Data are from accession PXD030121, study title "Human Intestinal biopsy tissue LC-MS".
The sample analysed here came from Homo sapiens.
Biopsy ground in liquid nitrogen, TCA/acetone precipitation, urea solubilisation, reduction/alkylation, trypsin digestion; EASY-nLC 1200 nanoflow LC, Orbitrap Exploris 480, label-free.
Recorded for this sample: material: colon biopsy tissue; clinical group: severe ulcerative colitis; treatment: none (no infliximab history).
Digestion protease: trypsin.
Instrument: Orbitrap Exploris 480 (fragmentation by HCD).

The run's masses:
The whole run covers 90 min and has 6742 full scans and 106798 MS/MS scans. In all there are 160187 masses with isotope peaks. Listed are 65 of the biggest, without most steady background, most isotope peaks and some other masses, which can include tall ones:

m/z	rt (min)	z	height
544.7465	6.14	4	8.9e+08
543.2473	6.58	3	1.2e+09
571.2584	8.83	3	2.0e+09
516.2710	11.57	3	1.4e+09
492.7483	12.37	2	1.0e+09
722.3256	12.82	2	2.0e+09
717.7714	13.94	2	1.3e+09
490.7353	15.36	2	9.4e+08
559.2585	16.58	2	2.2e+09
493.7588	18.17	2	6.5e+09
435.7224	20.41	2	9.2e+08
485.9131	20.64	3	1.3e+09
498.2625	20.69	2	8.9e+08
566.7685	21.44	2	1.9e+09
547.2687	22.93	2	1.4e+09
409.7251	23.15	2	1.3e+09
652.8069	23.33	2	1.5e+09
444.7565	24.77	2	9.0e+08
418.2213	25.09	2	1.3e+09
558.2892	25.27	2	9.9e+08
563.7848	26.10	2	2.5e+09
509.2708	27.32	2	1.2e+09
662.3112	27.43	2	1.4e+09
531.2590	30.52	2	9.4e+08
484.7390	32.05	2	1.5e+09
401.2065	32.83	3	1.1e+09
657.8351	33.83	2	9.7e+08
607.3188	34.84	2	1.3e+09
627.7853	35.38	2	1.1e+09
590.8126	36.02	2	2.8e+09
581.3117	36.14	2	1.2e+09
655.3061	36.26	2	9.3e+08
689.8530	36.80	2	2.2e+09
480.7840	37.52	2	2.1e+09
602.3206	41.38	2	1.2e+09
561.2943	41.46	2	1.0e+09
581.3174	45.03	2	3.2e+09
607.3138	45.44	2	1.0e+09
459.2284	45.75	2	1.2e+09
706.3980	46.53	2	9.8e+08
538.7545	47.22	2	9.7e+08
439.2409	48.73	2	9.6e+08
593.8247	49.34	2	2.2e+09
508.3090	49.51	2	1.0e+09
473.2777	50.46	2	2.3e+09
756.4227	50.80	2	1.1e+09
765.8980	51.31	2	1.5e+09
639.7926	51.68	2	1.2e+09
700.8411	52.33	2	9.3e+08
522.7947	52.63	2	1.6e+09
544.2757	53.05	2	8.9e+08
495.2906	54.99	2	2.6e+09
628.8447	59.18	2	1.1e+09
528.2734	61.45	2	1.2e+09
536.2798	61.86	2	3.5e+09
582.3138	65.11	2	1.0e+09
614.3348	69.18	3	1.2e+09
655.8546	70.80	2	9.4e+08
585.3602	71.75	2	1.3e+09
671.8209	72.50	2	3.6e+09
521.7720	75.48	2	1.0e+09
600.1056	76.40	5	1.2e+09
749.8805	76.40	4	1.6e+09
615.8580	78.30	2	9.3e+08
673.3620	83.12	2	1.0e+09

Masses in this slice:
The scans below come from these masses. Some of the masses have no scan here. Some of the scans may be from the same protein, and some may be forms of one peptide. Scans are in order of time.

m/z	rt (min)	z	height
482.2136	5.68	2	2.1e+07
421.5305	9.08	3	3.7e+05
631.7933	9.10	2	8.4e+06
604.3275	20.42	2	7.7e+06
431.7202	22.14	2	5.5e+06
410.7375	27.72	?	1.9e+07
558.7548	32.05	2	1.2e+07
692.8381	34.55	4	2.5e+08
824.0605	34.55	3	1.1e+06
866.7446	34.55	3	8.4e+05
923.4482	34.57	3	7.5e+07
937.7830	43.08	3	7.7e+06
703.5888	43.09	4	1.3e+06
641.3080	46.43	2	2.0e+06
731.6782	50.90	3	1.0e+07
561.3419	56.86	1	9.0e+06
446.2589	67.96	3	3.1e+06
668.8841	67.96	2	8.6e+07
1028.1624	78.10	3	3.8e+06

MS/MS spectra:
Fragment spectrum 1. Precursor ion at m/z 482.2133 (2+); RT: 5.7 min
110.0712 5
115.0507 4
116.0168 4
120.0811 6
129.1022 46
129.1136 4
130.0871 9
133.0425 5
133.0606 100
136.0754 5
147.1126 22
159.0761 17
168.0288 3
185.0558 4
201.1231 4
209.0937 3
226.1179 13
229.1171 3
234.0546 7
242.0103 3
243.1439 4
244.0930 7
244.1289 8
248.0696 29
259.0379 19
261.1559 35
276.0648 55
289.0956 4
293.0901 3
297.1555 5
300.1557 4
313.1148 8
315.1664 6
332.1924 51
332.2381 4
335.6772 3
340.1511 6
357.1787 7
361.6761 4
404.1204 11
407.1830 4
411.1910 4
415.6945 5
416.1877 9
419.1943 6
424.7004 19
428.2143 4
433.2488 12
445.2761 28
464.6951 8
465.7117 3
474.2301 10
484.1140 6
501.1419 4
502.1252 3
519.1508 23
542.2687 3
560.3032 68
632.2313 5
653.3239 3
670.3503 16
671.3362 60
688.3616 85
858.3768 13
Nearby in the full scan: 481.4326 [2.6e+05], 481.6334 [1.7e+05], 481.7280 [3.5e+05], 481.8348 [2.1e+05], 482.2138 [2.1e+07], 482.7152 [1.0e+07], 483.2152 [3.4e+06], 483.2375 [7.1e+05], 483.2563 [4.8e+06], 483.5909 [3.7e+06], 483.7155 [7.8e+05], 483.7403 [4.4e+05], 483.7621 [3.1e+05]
Candidate peptides:
#1 DC[Carbamidomethyl]QDIANK, 0.99
Protein: Fibrinogen gamma chain (FGG, P02679)
Peak labels:
* 129.1022 = y1-H2O
* 130.0871 = y1-NH3
* 133.0425 = imm C(cam)
* 147.1126 = y1
* 201.1231 = int(DI-CO)
* 229.1171 = int(DI)
* 243.1439 = y2-H2O
* 244.0930 = int(QD)
* 244.1289 = y2-NH3
* 248.0696 = a2
* 261.1559 = y2
* 276.0648 = b2
* 289.0956 = int(C[Carbamidomethyl]Q)
* 300.1557 = int(DIA)
* 315.1664 = y3-NH3
* 332.1924 = y3
* 335.6772 = y6-H2O++
* 357.1787 = int(QDI)
* 404.1204 = b3
* 415.6945 = y7-H2O++
* 416.1877 = y7-NH3++
* 424.7004 = y7++
* 428.2143 = int(QDIA)
* 445.2761 = y4
* 501.1419 = b4-H2O
* 502.1252 = b4-NH3
* 519.1508 = b4
* 560.3032 = y5
* 632.2313 = b5
* 670.3503 = y6-H2O
* 671.3362 = y6-NH3
* 688.3616 = y6

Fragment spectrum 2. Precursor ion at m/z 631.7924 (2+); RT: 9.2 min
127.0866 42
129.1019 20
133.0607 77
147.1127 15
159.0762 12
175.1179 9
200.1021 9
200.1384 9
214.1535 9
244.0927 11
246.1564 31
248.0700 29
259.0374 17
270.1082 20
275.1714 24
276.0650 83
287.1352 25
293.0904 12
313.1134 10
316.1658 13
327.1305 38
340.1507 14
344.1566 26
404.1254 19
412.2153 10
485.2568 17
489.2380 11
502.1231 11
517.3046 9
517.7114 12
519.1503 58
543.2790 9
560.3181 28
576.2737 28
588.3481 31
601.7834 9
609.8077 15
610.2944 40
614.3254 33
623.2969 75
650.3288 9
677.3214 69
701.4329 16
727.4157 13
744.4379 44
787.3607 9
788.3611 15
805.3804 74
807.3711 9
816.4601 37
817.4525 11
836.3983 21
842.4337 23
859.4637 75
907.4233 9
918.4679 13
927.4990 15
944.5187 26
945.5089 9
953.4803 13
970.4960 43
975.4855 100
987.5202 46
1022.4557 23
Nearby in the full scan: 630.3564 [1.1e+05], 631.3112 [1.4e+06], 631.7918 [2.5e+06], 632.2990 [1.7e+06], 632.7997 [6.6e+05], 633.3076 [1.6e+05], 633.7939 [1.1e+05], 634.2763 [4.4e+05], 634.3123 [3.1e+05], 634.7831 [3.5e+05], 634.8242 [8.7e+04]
Relative to scan 1, the neutral mass is about 299.16 Da heavier. The peaks in common include that scan's b2, b3, b4 and y1. Moved by the same mass: scan 1's y2 to 560.3181 (y5 here), y4 to 744.4379 (y7 here), y5 to 859.4637 (y8 here), y6 to 987.5202 (y9 here).
Candidate peptides:
#1 DC[Carbamidomethyl]QDIANK[Carbamyl]GAK, 0.90
Protein: Fibrinogen gamma chain (FGG, P02679)
Peak labels:
* 129.1019 = y1-H2O
* 147.1127 = y1
* 200.1384 = y2-H2O
* 248.0700 = a2
* 275.1714 = y3
* 276.0650 = b2
* 404.1254 = b3
* 485.2568 = y9-H2O++
* 502.1231 = b4-NH3
* 519.1503 = b4
* 560.3181 = y5
* 614.3254 = y6-NH3
* 727.4157 = y7-NH3
* 744.4379 = y7
* 842.4337 = y8-NH3
* 859.4637 = y8
* 970.4960 = y9-NH3
* 987.5202 = y9

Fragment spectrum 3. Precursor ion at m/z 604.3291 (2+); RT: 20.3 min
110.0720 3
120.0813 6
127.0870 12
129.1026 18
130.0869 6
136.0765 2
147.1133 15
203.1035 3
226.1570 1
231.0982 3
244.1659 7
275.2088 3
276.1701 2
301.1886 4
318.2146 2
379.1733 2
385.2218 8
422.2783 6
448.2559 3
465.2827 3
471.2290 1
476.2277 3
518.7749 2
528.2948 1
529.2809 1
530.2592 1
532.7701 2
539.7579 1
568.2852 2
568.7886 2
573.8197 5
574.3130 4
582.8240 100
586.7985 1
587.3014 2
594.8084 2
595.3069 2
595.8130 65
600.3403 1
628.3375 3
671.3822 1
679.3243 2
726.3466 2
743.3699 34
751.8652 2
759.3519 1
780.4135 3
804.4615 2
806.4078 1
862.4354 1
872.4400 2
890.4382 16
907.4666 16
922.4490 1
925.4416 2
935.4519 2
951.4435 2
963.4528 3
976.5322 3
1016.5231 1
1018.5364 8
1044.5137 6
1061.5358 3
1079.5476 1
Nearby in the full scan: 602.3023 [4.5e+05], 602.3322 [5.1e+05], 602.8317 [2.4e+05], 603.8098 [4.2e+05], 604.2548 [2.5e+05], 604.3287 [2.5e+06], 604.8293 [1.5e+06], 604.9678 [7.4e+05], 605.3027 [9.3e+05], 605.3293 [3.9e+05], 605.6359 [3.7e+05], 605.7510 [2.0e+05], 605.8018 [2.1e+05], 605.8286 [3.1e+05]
Candidate peptides:
#1 RLDGSVDFK[Carbamyl]K, 0.90
Protein: Fibrinogen gamma chain (FGG, P02679)
Peak labels:
* 120.0813 = imm F
* 129.1026 = y1-H2O
* 130.0869 = y1-NH3
* 147.1133 = y1
* 301.1886 = y2-NH3
* 318.2146 = y2
* 385.2218 = b3
* 448.2559 = y3-NH3
* 465.2827 = y3
* 595.8130 = precursor-NH3++
* 628.3375 = b6
* 726.3466 = b7-NH3
* 743.3699 = b7
* 806.4078 = y7-NH3
* 890.4382 = b8
* 1044.5137 = b9-NH3
* 1061.5358 = b9

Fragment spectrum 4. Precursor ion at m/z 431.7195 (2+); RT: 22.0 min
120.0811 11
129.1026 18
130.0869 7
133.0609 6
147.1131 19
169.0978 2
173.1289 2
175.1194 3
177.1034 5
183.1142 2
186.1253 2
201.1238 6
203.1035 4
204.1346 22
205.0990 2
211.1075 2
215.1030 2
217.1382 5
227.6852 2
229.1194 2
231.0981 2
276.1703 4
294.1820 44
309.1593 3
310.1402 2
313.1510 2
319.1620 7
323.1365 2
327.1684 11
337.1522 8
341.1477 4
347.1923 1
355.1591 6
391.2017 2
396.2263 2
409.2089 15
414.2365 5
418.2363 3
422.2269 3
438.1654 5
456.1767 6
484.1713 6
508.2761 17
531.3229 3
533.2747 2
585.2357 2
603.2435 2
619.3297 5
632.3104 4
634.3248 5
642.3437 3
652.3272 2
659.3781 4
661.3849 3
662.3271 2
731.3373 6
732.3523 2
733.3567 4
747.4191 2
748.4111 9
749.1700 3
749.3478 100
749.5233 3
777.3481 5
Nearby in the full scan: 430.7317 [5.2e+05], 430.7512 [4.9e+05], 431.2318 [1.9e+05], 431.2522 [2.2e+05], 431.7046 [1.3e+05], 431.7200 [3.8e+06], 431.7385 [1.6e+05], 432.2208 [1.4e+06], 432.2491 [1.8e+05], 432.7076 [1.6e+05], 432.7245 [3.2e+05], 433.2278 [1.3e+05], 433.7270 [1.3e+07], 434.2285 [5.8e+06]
Candidate peptides:
#1 LD[Dehydrated]GSVDFK, 0.60
#2 LDGS[Dehydrated]VDFK, 0.30
Protein: Fibrinogen gamma chain (FGG, P02679)
Peak labels for the first candidate:
* 120.0811 = imm F
* 129.1026 = y1-H2O
* 130.0869 = y1-NH3
* 147.1131 = y1
* 183.1142 = a2
* 211.1075 = b2
* 215.1030 = int(VD)
* 276.1703 = y2-H2O
* 294.1820 = y2
* 327.1684 = a4
* 337.1522 = b4-H2O
* 341.1477 = int(D[Dehydrated]GSV)
* 355.1591 = b4
* 391.2017 = y3-H2O
* 409.2089 = y3
* 508.2761 = y4
* 634.3248 = y6-H2O
* 652.3272 = y6
* 731.3373 = y7-H2O
* 749.3478 = y7

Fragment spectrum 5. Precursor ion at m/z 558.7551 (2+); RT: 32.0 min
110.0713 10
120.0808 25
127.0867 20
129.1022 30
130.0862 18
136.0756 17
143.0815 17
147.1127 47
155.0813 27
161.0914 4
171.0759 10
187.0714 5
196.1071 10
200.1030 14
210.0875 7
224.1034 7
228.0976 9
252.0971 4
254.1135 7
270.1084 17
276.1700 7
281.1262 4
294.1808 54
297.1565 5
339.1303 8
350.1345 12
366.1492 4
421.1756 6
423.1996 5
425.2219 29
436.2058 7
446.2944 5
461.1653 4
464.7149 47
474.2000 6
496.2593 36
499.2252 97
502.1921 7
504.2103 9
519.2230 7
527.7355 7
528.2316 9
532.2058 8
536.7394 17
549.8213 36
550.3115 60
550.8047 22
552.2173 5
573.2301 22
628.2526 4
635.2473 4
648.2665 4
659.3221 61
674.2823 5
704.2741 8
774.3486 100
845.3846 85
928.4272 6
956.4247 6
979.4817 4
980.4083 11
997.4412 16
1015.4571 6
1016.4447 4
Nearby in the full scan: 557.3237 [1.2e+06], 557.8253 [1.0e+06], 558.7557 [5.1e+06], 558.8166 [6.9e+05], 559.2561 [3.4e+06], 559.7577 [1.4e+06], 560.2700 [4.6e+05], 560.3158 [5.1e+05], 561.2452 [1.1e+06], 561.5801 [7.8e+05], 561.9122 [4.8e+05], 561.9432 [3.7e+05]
Candidate peptides:
#1 TST[Dehydrated]ADYAMFK, 0.75
#2 TS[Dehydrated]TADYAMFK, 0.10
Protein: Fibrinogen gamma chain (FGG, P02679)
Peak labels for the first candidate:
* 120.0808 = imm F
* 127.0867 = int(T[Dehydrated]A-CO)
* 129.1022 = y1-H2O
* 130.0862 = y1-NH3
* 136.0756 = imm Y
* 147.1127 = y1
* 155.0813 = int(T[Dehydrated]A)
* 161.0914 = a2
* 171.0759 = b2-H2O
* 187.0714 = int(AD)
* 252.0971 = int(T[Dehydrated]AD-H2O)
* 254.1135 = b3-H2O
* 270.1084 = int(T[Dehydrated]AD)
* 276.1700 = y2-H2O
* 294.1808 = y2
* 350.1345 = int(ADY)
* 366.1492 = int(YAM)
* 423.1996 = y7++
* 425.2219 = y3
* 464.7149 = y8++
* 496.2593 = y4
* 499.2252 = y9-H2O++
* 659.3221 = y5
* 674.2823 = b7-H2O
* 774.3486 = y6
* 845.3846 = y7
* 928.4272 = y8
* 997.4412 = y9-H2O
* 1015.4571 = y9

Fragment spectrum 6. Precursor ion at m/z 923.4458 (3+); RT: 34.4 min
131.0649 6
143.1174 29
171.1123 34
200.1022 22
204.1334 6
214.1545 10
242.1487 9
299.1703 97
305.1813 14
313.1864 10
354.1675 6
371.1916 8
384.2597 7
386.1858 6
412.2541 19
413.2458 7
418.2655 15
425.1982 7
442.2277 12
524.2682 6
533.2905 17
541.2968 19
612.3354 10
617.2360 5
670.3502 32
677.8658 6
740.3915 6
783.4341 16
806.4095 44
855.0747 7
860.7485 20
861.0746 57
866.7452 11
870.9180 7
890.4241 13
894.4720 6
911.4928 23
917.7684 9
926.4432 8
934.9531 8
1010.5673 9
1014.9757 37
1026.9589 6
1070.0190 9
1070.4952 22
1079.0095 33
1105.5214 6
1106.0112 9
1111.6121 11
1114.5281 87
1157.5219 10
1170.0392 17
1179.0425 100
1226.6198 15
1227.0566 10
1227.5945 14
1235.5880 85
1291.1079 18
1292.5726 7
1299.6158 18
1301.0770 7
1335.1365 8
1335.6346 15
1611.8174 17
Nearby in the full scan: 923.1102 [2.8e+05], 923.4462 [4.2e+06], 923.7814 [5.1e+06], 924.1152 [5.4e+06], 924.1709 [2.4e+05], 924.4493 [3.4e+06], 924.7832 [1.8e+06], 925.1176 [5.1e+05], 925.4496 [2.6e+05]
Candidate peptides:
#1 VAQLEAQC[Carbamidomethyl]QEPC[Carbamidomethyl]KDTVQIHDITGK, 0.99
Protein: Fibrinogen gamma chain (FGG, P02679)
Peak labels:
* 143.1174 = a2
* 171.1123 = b2
* 200.1022 = int(AQ)
* 204.1334 = y2
* 214.1545 = int(QL-CO)
* 242.1487 = int(QL)
* 299.1703 = b3
* 305.1813 = y3
* 313.1864 = int(AQL)
* 371.1916 = int(QLE)
* 384.2597 = a4
* 386.1858 = int(PC[Carbamidomethyl]K)
* 412.2541 = b4
* 418.2655 = y4
* 442.2277 = int(AQLE)
* 524.2682 = b5-NH3
* 533.2905 = y5
* 541.2968 = b5
* 612.3354 = b6
* 670.3502 = y6
* 677.8658 = y12++
* 740.3915 = b7
* 783.4341 = y7
* 806.4095 = y14++
* 866.7452 = y22+++
* 890.4241 = y23+++
* 894.4720 = y8-NH3
* 911.4928 = y8
* 917.7684 = precursor-NH3+++
* 926.4432 = y16-NH3++
* 934.9531 = y16++
* 1010.5673 = y9
* 1014.9757 = y17++
* 1070.4952 = y18-NH3++
* 1079.0095 = y18++
* 1105.5214 = y19-H2O++
* 1106.0112 = y19-NH3++
* 1111.6121 = y10
* 1114.5281 = y19++
* 1157.5219 = b10
* 1170.0392 = y20-H2O++
* 1179.0425 = y20++
* 1235.5880 = y21++
* 1291.1079 = y22-NH3++
* 1299.6158 = y22++
* 1335.1365 = y23++
* 1335.6346 = y23++ M+1
* 1611.8174 = y14

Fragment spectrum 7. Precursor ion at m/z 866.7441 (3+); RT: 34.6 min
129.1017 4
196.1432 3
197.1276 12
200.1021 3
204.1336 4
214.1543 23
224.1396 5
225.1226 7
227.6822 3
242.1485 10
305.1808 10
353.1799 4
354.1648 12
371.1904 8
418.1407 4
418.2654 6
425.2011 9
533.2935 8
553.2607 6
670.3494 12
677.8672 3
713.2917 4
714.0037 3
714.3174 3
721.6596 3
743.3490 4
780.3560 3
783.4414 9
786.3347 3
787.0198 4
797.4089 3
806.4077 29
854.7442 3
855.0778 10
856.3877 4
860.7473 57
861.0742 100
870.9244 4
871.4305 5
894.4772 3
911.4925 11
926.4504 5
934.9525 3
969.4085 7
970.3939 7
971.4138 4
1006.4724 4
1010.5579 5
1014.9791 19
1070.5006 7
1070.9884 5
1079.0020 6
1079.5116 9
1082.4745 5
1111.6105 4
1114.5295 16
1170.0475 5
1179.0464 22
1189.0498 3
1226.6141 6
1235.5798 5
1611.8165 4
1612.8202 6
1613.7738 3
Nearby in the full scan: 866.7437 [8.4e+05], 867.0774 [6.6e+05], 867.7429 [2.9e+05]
Relative to scan 6, the neutral mass is about 170.11 Da lighter. The two peak together, so the shorter may have broken off the longer in the ion source. Shared peaks include that scan's y14, y14++, y16++, y17++, y18++, y19++, y20++ and y21++. Moved by the same mass: that scan's b4 to 242.1485 (b2 here), b5 to 371.1904 (b3 here).
Candidate peptides:
#1 QLEAQC[Carbamidomethyl]QEPC[Carbamidomethyl]KDTVQIHDITGK, 0.99
Protein: Fibrinogen gamma chain (FGG, P02679)
Peak labels:
* 129.1017 = y1-H2O
* 200.1021 = int(AQ)
* 204.1336 = y2
* 214.1543 = a2
* 224.1396 = b2-H2O
* 225.1226 = b2-NH3
* 242.1485 = b2
* 305.1808 = y3
* 353.1799 = b3-H2O
* 354.1648 = b3-NH3
* 371.1904 = b3
* 418.1407 = int(C[Carbamidomethyl]QE)
* 418.2654 = y4
* 425.2011 = b4-NH3
* 533.2935 = y5
* 553.2607 = b5-NH3
* 670.3494 = y6
* 677.8672 = y12++
* 713.2917 = b6-NH3
* 743.3490 = y19+++
* 783.4414 = y7
* 786.3347 = b13-NH3++
* 797.4089 = y14-H2O++
* 806.4077 = y14++
* 860.7473 = precursor-H2O+++
* 861.0742 = precursor-NH3+++
* 870.9244 = y15++
* 871.4305 = y15++ M+1
* 894.4772 = y8-NH3
* 911.4925 = y8
* 926.4504 = y16-NH3++
* 934.9525 = y16++
* 969.4085 = b8-H2O
* 970.3939 = b8-NH3
* 1006.4724 = y17-NH3++
* 1010.5579 = y9
* 1014.9791 = y17++
* 1070.5006 = y18-NH3++
* 1079.0020 = y18++
* 1079.5116 = y18++ M+1
* 1082.4745 = b18-NH3++
* 1111.6105 = y10
* 1114.5295 = y19++
* 1170.0475 = y20-H2O++
* 1179.0464 = y20++
* 1189.0498 = b20-H2O++
* 1226.6141 = y11
* 1235.5798 = y21++
* 1611.8165 = y14
* 1612.8202 = y14 M+1

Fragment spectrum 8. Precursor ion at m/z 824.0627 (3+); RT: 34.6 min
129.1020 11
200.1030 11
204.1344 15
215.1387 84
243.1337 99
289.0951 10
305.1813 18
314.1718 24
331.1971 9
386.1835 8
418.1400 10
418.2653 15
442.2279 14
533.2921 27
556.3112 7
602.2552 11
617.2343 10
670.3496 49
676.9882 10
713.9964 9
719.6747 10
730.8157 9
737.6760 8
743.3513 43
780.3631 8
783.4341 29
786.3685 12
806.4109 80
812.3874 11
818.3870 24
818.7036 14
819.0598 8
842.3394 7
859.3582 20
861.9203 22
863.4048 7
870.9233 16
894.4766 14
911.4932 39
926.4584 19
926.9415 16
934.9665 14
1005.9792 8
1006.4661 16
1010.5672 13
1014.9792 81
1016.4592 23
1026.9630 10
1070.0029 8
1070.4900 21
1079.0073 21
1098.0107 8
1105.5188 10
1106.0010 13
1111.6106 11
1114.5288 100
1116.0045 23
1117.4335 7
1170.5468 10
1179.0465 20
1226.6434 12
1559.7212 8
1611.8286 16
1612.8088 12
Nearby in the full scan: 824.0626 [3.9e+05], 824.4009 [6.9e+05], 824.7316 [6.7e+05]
Relative to scan 7, this peptide measures about 128.04 Da lighter. The two peak together, so the shorter may have broken off the longer in the ion source. Recurring here: that scan's y14++, y15++, y16++, y17++, y18++, y19++, y19+++ and y20++.
Candidate peptides:
#1 LEAQC[Carbamidomethyl]QEPC[Carbamidomethyl]KDTVQIHDITGK, 0.99
Protein: Fibrinogen gamma chain (FGG, P02679)
Peak labels:
* 129.1020 = y1-H2O
* 200.1030 = int(AQ)
* 204.1344 = y2
* 215.1387 = a2
* 243.1337 = b2
* 289.0951 = int(QC[Carbamidomethyl])
* 305.1813 = y3
* 314.1718 = b3
* 386.1835 = int(PC[Carbamidomethyl]K)
* 418.1400 = int(C[Carbamidomethyl]QE)
* 418.2653 = y4
* 442.2279 = b4
* 533.2921 = y5
* 556.3112 = y10++
* 602.2552 = b5
* 670.3496 = y6
* 719.6747 = y18+++
* 730.8157 = b12++
* 743.3513 = y19+++
* 783.4341 = y7
* 786.3685 = y20+++
* 806.4109 = y14++
* 818.3870 = precursor-NH3+++
* 842.3394 = b7-NH3
* 859.3582 = b7
* 861.9203 = y15-H2O++
* 870.9233 = y15++
* 894.4766 = y8-NH3
* 911.4932 = y8
* 926.4584 = y16-NH3++
* 934.9665 = y16++
* 1005.9792 = y17-H2O++
* 1006.4661 = y17-NH3++
* 1010.5672 = y9
* 1014.9792 = y17++
* 1026.9630 = b17++
* 1070.0029 = y18-H2O++
* 1070.4900 = y18-NH3++
* 1079.0073 = y18++
* 1105.5188 = y19-H2O++
* 1106.0010 = y19-NH3++
* 1111.6106 = y10
* 1114.5288 = y19++
* 1170.5468 = y20-NH3++
* 1179.0465 = y20++
* 1226.6434 = y11
* 1611.8286 = y14

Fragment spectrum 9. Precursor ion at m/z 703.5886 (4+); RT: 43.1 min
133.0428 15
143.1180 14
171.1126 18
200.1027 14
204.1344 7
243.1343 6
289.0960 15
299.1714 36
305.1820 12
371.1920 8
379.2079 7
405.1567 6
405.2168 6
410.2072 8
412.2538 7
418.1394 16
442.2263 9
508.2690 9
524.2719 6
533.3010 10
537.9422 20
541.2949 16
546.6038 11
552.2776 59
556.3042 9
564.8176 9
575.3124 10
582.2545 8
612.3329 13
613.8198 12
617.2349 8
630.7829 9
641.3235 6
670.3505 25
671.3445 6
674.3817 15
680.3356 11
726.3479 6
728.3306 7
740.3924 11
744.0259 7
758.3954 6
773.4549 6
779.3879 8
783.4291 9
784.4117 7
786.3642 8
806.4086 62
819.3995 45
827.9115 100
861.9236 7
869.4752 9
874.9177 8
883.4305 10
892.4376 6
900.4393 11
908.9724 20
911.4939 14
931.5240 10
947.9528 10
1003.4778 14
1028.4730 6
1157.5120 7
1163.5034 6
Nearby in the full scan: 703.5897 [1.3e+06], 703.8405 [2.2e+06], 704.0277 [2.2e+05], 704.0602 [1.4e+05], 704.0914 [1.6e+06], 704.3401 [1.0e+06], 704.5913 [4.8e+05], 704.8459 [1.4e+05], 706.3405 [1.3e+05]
Compared with scan 6, this peptide measures about 43.01 Da heavier. The peaks in common include scan 6's b6, b7, b10, y2, y3, y6, y7 and y8. Shifted by that mass, divided by the ion's charge: that scan's y14++ to 827.9115.
Candidate peptides:
#1 VAQLEAQC[Carbamidomethyl]QEPC[Carbamidomethyl]K[Carbamyl]DTVQIHDITGK, 0.90
Protein: Fibrinogen gamma chain (FGG, P02679)
Peak labels:
* 133.0428 = imm C(cam)
* 143.1180 = a2
* 171.1126 = b2
* 200.1027 = int(AQ)
* 204.1344 = y2
* 243.1343 = int(LE)
* 289.0960 = int(QC[Carbamidomethyl])
* 299.1714 = b3
* 305.1820 = y3
* 371.1920 = int(QLE)
* 379.2079 = int(QIH)
* 412.2538 = b4
* 418.1394 = int(C[Carbamidomethyl]QE)
* 442.2263 = int(AQLE)
* 524.2719 = b5-NH3
* 541.2949 = b5
* 552.2776 = y14+++
* 556.3042 = y10++
* 612.3329 = b6
* 613.8198 = y11++
* 670.3505 = y6
* 740.3924 = b7
* 779.3879 = y13++
* 783.4291 = y7
* 819.3995 = y14-NH3++
* 827.9115 = y14++
* 883.4305 = y15-H2O++
* 892.4376 = y15++
* 911.4939 = y8
* 947.9528 = y16-NH3++
* 1028.4730 = b9
* 1157.5120 = b10

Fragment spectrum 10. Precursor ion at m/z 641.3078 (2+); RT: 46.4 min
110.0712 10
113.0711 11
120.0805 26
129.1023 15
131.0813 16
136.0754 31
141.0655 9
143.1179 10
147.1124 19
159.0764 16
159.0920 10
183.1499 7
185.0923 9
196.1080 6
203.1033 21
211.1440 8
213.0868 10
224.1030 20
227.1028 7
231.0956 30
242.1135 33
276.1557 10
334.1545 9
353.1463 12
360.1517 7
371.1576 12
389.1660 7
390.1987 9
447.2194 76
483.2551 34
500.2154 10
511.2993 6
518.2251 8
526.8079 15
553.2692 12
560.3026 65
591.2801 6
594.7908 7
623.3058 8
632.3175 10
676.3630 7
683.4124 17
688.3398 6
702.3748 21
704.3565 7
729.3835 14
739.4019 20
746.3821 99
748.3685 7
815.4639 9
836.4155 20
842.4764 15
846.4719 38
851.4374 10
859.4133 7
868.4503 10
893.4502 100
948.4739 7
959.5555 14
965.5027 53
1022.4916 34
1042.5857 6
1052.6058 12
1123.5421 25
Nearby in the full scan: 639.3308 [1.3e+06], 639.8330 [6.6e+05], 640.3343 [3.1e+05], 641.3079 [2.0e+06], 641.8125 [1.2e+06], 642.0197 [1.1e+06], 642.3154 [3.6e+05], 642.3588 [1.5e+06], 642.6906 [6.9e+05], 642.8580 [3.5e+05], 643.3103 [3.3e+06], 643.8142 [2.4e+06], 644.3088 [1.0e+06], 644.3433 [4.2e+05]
Candidate peptides:
#1 GTTEFWLGNEK, 0.99
Protein: Fibrinogen gamma chain (FGG, P02679)
Peak labels:
* 120.0805 = imm F
* 129.1023 = y1-H2O
* 131.0813 = a2
* 141.0655 = b2-H2O
* 147.1124 = y1
* 159.0764 = b2
* 159.0920 = imm W
* 185.0923 = int(TT-H2O)
* 203.1033 = int(TT)
* 213.0868 = int(TE-H2O)
* 231.0956 = int(TE)
* 242.1135 = b3-H2O
* 276.1557 = y2
* 334.1545 = int(FW)
* 371.1576 = b4-H2O
* 389.1660 = b4
* 390.1987 = y3
* 447.2194 = y4
* 518.2251 = b5-H2O
* 553.2692 = y9-H2O++
* 560.3026 = y5
* 746.3821 = y6
* 893.4502 = y7
* 1022.4916 = y8
* 1123.5421 = y9

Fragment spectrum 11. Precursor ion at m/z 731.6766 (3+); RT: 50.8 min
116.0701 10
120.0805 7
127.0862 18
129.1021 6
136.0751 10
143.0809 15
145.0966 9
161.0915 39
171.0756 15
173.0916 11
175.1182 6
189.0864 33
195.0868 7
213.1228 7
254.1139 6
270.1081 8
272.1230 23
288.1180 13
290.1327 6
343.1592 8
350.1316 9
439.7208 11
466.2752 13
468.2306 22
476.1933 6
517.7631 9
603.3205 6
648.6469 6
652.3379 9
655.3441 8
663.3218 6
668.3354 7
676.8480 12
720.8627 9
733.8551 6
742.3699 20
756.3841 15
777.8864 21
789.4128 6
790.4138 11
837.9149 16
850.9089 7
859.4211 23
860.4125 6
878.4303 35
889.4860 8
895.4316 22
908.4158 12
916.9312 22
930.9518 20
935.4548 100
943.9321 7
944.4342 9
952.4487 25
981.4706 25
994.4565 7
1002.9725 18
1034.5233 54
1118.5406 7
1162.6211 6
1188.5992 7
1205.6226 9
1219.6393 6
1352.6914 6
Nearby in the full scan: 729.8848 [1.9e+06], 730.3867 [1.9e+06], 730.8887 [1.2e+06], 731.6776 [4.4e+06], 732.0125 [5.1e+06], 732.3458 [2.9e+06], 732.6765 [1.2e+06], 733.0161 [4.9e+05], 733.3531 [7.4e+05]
Candidate peptides:
#1 TSTADYAMFK[Carbamyl]VGPEADKYR, 0.90
Protein: Fibrinogen gamma chain (FGG, P02679)
Peak labels:
* 120.0805 = imm F
* 136.0751 = imm Y
* 145.0966 = int(TA-CO)
* 161.0915 = a2
* 171.0756 = b2-H2O
* 173.0916 = int(TA)
* 175.1182 = y1
* 189.0864 = b2
* 270.1081 = int(TAD-H2O)
* 272.1230 = b3-H2O
* 288.1180 = int(TAD)
* 290.1327 = b3
* 343.1592 = b4-H2O
* 350.1316 = int(ADY)
* 439.7208 = y7++
* 466.2752 = y3
* 468.2306 = y8++
* 476.1933 = b5
* 517.7631 = y9++
* 603.3205 = y10++
* 652.3379 = y5
* 668.3354 = y11-NH3++
* 676.8480 = y11++
* 733.8551 = y12-NH3++
* 742.3699 = y12++
* 777.8864 = y13++
* 850.9089 = y14-NH3++
* 859.4211 = y14++
* 878.4303 = y7
* 908.4158 = y15-NH3++
* 916.9312 = y15++
* 935.4548 = y8
* 943.9321 = y16-NH3++
* 944.4342 = y16-NH3++ M+1
* 952.4487 = y16++
* 994.4565 = y17-NH3++
* 1002.9725 = y17++
* 1034.5233 = y9
* 1188.5992 = y10-NH3
* 1205.6226 = y10
* 1352.6914 = y11

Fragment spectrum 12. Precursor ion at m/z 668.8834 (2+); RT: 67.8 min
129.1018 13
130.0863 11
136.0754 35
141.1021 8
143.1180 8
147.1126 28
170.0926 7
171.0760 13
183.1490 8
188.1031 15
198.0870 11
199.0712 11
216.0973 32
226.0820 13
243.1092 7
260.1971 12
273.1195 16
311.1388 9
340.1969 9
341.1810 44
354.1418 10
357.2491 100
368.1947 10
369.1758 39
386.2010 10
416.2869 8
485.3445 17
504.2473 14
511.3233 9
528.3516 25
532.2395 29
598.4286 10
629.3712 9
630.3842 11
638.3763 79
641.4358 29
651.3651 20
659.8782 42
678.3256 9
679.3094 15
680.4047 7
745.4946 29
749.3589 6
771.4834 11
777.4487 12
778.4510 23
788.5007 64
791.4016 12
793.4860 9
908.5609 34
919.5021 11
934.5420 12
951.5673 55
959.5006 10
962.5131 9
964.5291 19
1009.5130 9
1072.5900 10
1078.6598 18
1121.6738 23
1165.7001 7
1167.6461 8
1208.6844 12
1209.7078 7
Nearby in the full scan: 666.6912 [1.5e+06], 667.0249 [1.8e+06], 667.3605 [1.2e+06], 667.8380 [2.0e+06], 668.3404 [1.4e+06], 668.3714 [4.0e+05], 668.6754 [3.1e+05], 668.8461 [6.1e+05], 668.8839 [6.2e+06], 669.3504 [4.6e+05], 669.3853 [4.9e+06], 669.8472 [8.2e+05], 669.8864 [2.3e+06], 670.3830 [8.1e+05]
Candidate peptides:
#1 QSGLYFIK[Carbamyl]PLK, 0.90
Protein: Fibrinogen gamma chain (FGG, P02679)
Peak labels:
* 129.1018 = y1-H2O
* 130.0863 = y1-NH3
* 136.0754 = imm Y
* 147.1126 = y1
* 188.1031 = a2
* 198.0870 = b2-H2O
* 199.0712 = b2-NH3
* 216.0973 = b2
* 260.1971 = y2
* 273.1195 = b3
* 311.1388 = int(YF)
* 357.2491 = y3
* 368.1947 = b4-H2O
* 369.1758 = b4-NH3
* 386.2010 = b4
* 511.3233 = y4-NH3
* 528.3516 = y4
* 532.2395 = b5-NH3
* 641.4358 = y5
* 659.8782 = precursor-H2O++
* 678.3256 = b6-H2O
* 679.3094 = b6-NH3
* 771.4834 = y6-NH3
* 788.5007 = y6
* 791.4016 = b7-H2O
* 934.5420 = y7-NH3
* 951.5673 = y7
* 962.5131 = b8-H2O
* 1121.6738 = y9

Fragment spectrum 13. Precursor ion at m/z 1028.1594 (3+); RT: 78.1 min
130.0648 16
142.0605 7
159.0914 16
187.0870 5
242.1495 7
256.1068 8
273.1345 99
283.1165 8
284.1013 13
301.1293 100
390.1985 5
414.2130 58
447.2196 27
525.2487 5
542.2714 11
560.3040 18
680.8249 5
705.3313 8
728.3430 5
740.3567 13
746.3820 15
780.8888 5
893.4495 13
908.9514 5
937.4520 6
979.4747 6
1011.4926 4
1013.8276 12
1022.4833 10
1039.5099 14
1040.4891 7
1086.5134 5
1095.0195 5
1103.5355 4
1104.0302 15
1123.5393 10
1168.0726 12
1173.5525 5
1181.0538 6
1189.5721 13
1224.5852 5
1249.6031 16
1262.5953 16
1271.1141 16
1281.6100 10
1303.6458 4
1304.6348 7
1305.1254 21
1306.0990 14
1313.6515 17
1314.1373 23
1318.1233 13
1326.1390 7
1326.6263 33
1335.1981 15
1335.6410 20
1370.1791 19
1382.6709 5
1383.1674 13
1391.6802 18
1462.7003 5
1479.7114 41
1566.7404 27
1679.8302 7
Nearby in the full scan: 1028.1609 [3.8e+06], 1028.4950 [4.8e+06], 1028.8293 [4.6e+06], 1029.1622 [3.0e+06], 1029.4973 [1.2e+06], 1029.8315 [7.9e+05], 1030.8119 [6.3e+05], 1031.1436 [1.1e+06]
Relative to scan 10, the neutral mass is about 1800.86 Da heavier. Recurring here: that scan's y3, y4, y5, y6, y7, y8 and y9.
Candidate peptides:
#1 NWIQYK[Carbamyl]EGFGHLSPTGTTEFWLGNEK, 0.90
Protein: Fibrinogen gamma chain (FGG, P02679)
Peak labels:
* 159.0914 = imm W
* 187.0870 = y3-NH3++
* 242.1495 = int(IQ)
* 273.1345 = a2
* 283.1165 = b2-H2O
* 284.1013 = b2-NH3
* 301.1293 = b2
* 390.1985 = y3
* 414.2130 = b3
* 447.2196 = y4
* 525.2487 = b4-NH3
* 542.2714 = b4
* 560.3040 = y5
* 705.3313 = b5
* 740.3567 = y13++
* 746.3820 = y6
* 893.4495 = y7
* 908.9514 = y16++
* 937.4520 = y17++
* 1022.4833 = y8
* 1039.5099 = y19++
* 1086.5134 = b19-H2O++
* 1095.0195 = y20-H2O++
* 1104.0302 = y20++
* 1123.5393 = y9
* 1181.0538 = y21-NH3++
* 1189.5721 = y21++
* 1224.5852 = y10
* 1262.5953 = y22-NH3++
* 1271.1141 = y22++
* 1281.6100 = y11
* 1326.1390 = y23-H2O++
* 1326.6263 = y23-NH3++
* 1382.6709 = y12
* 1383.1674 = y24-NH3++
* 1391.6802 = y24++
* 1479.7114 = y13
* 1566.7404 = y14
* 1679.8302 = y15

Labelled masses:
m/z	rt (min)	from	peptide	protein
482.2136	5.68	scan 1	DC[Carbamidomethyl]QDIANK	FGG
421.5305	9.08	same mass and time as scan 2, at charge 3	DC[Carbamidomethyl]QDIANK[Carbamyl]GAK	FGG
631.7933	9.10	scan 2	DC[Carbamidomethyl]QDIANK[Carbamyl]GAK	FGG
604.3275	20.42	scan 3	RLDGSVDFK[Carbamyl]K	FGG
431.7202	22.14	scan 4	LD[Dehydrated]GSVDFK (site uncertain)	FGG
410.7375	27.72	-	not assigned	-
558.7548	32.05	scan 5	TST[Dehydrated]ADYAMFK (site uncertain)	FGG
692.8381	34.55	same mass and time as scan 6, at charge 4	VAQLEAQC[Carbamidomethyl]QEPC[Carbamidomethyl]KDTVQIHDITGK	FGG
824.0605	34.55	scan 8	LEAQC[Carbamidomethyl]QEPC[Carbamidomethyl]KDTVQIHDITGK	FGG
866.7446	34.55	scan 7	QLEAQC[Carbamidomethyl]QEPC[Carbamidomethyl]KDTVQIHDITGK	FGG
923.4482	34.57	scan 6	VAQLEAQC[Carbamidomethyl]QEPC[Carbamidomethyl]KDTVQIHDITGK	FGG
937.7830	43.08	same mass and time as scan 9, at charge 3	VAQLEAQC[Carbamidomethyl]QEPC[Carbamidomethyl]K[Carbamyl]DTVQIHDITGK	FGG
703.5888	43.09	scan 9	VAQLEAQC[Carbamidomethyl]QEPC[Carbamidomethyl]K[Carbamyl]DTVQIHDITGK	FGG
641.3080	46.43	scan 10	GTTEFWLGNEK	FGG
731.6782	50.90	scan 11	TSTADYAMFK[Carbamyl]VGPEADKYR	FGG
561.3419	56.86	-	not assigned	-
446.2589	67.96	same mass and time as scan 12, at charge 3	QSGLYFIK[Carbamyl]PLK	FGG
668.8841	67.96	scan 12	QSGLYFIK[Carbamyl]PLK	FGG
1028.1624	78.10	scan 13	NWIQYK[Carbamyl]EGFGHLSPTGTTEFWLGNEK	FGG

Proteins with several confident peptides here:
- Scans 1, 2, 3, 4, 5, 6, 7, 8, 9, 10, 11, 12 and 13: 12 peptides of Fibrinogen gamma chain (FGG, P02679). These scans cover residues 154-199, 223-258 and 283-301 of its 453 residues.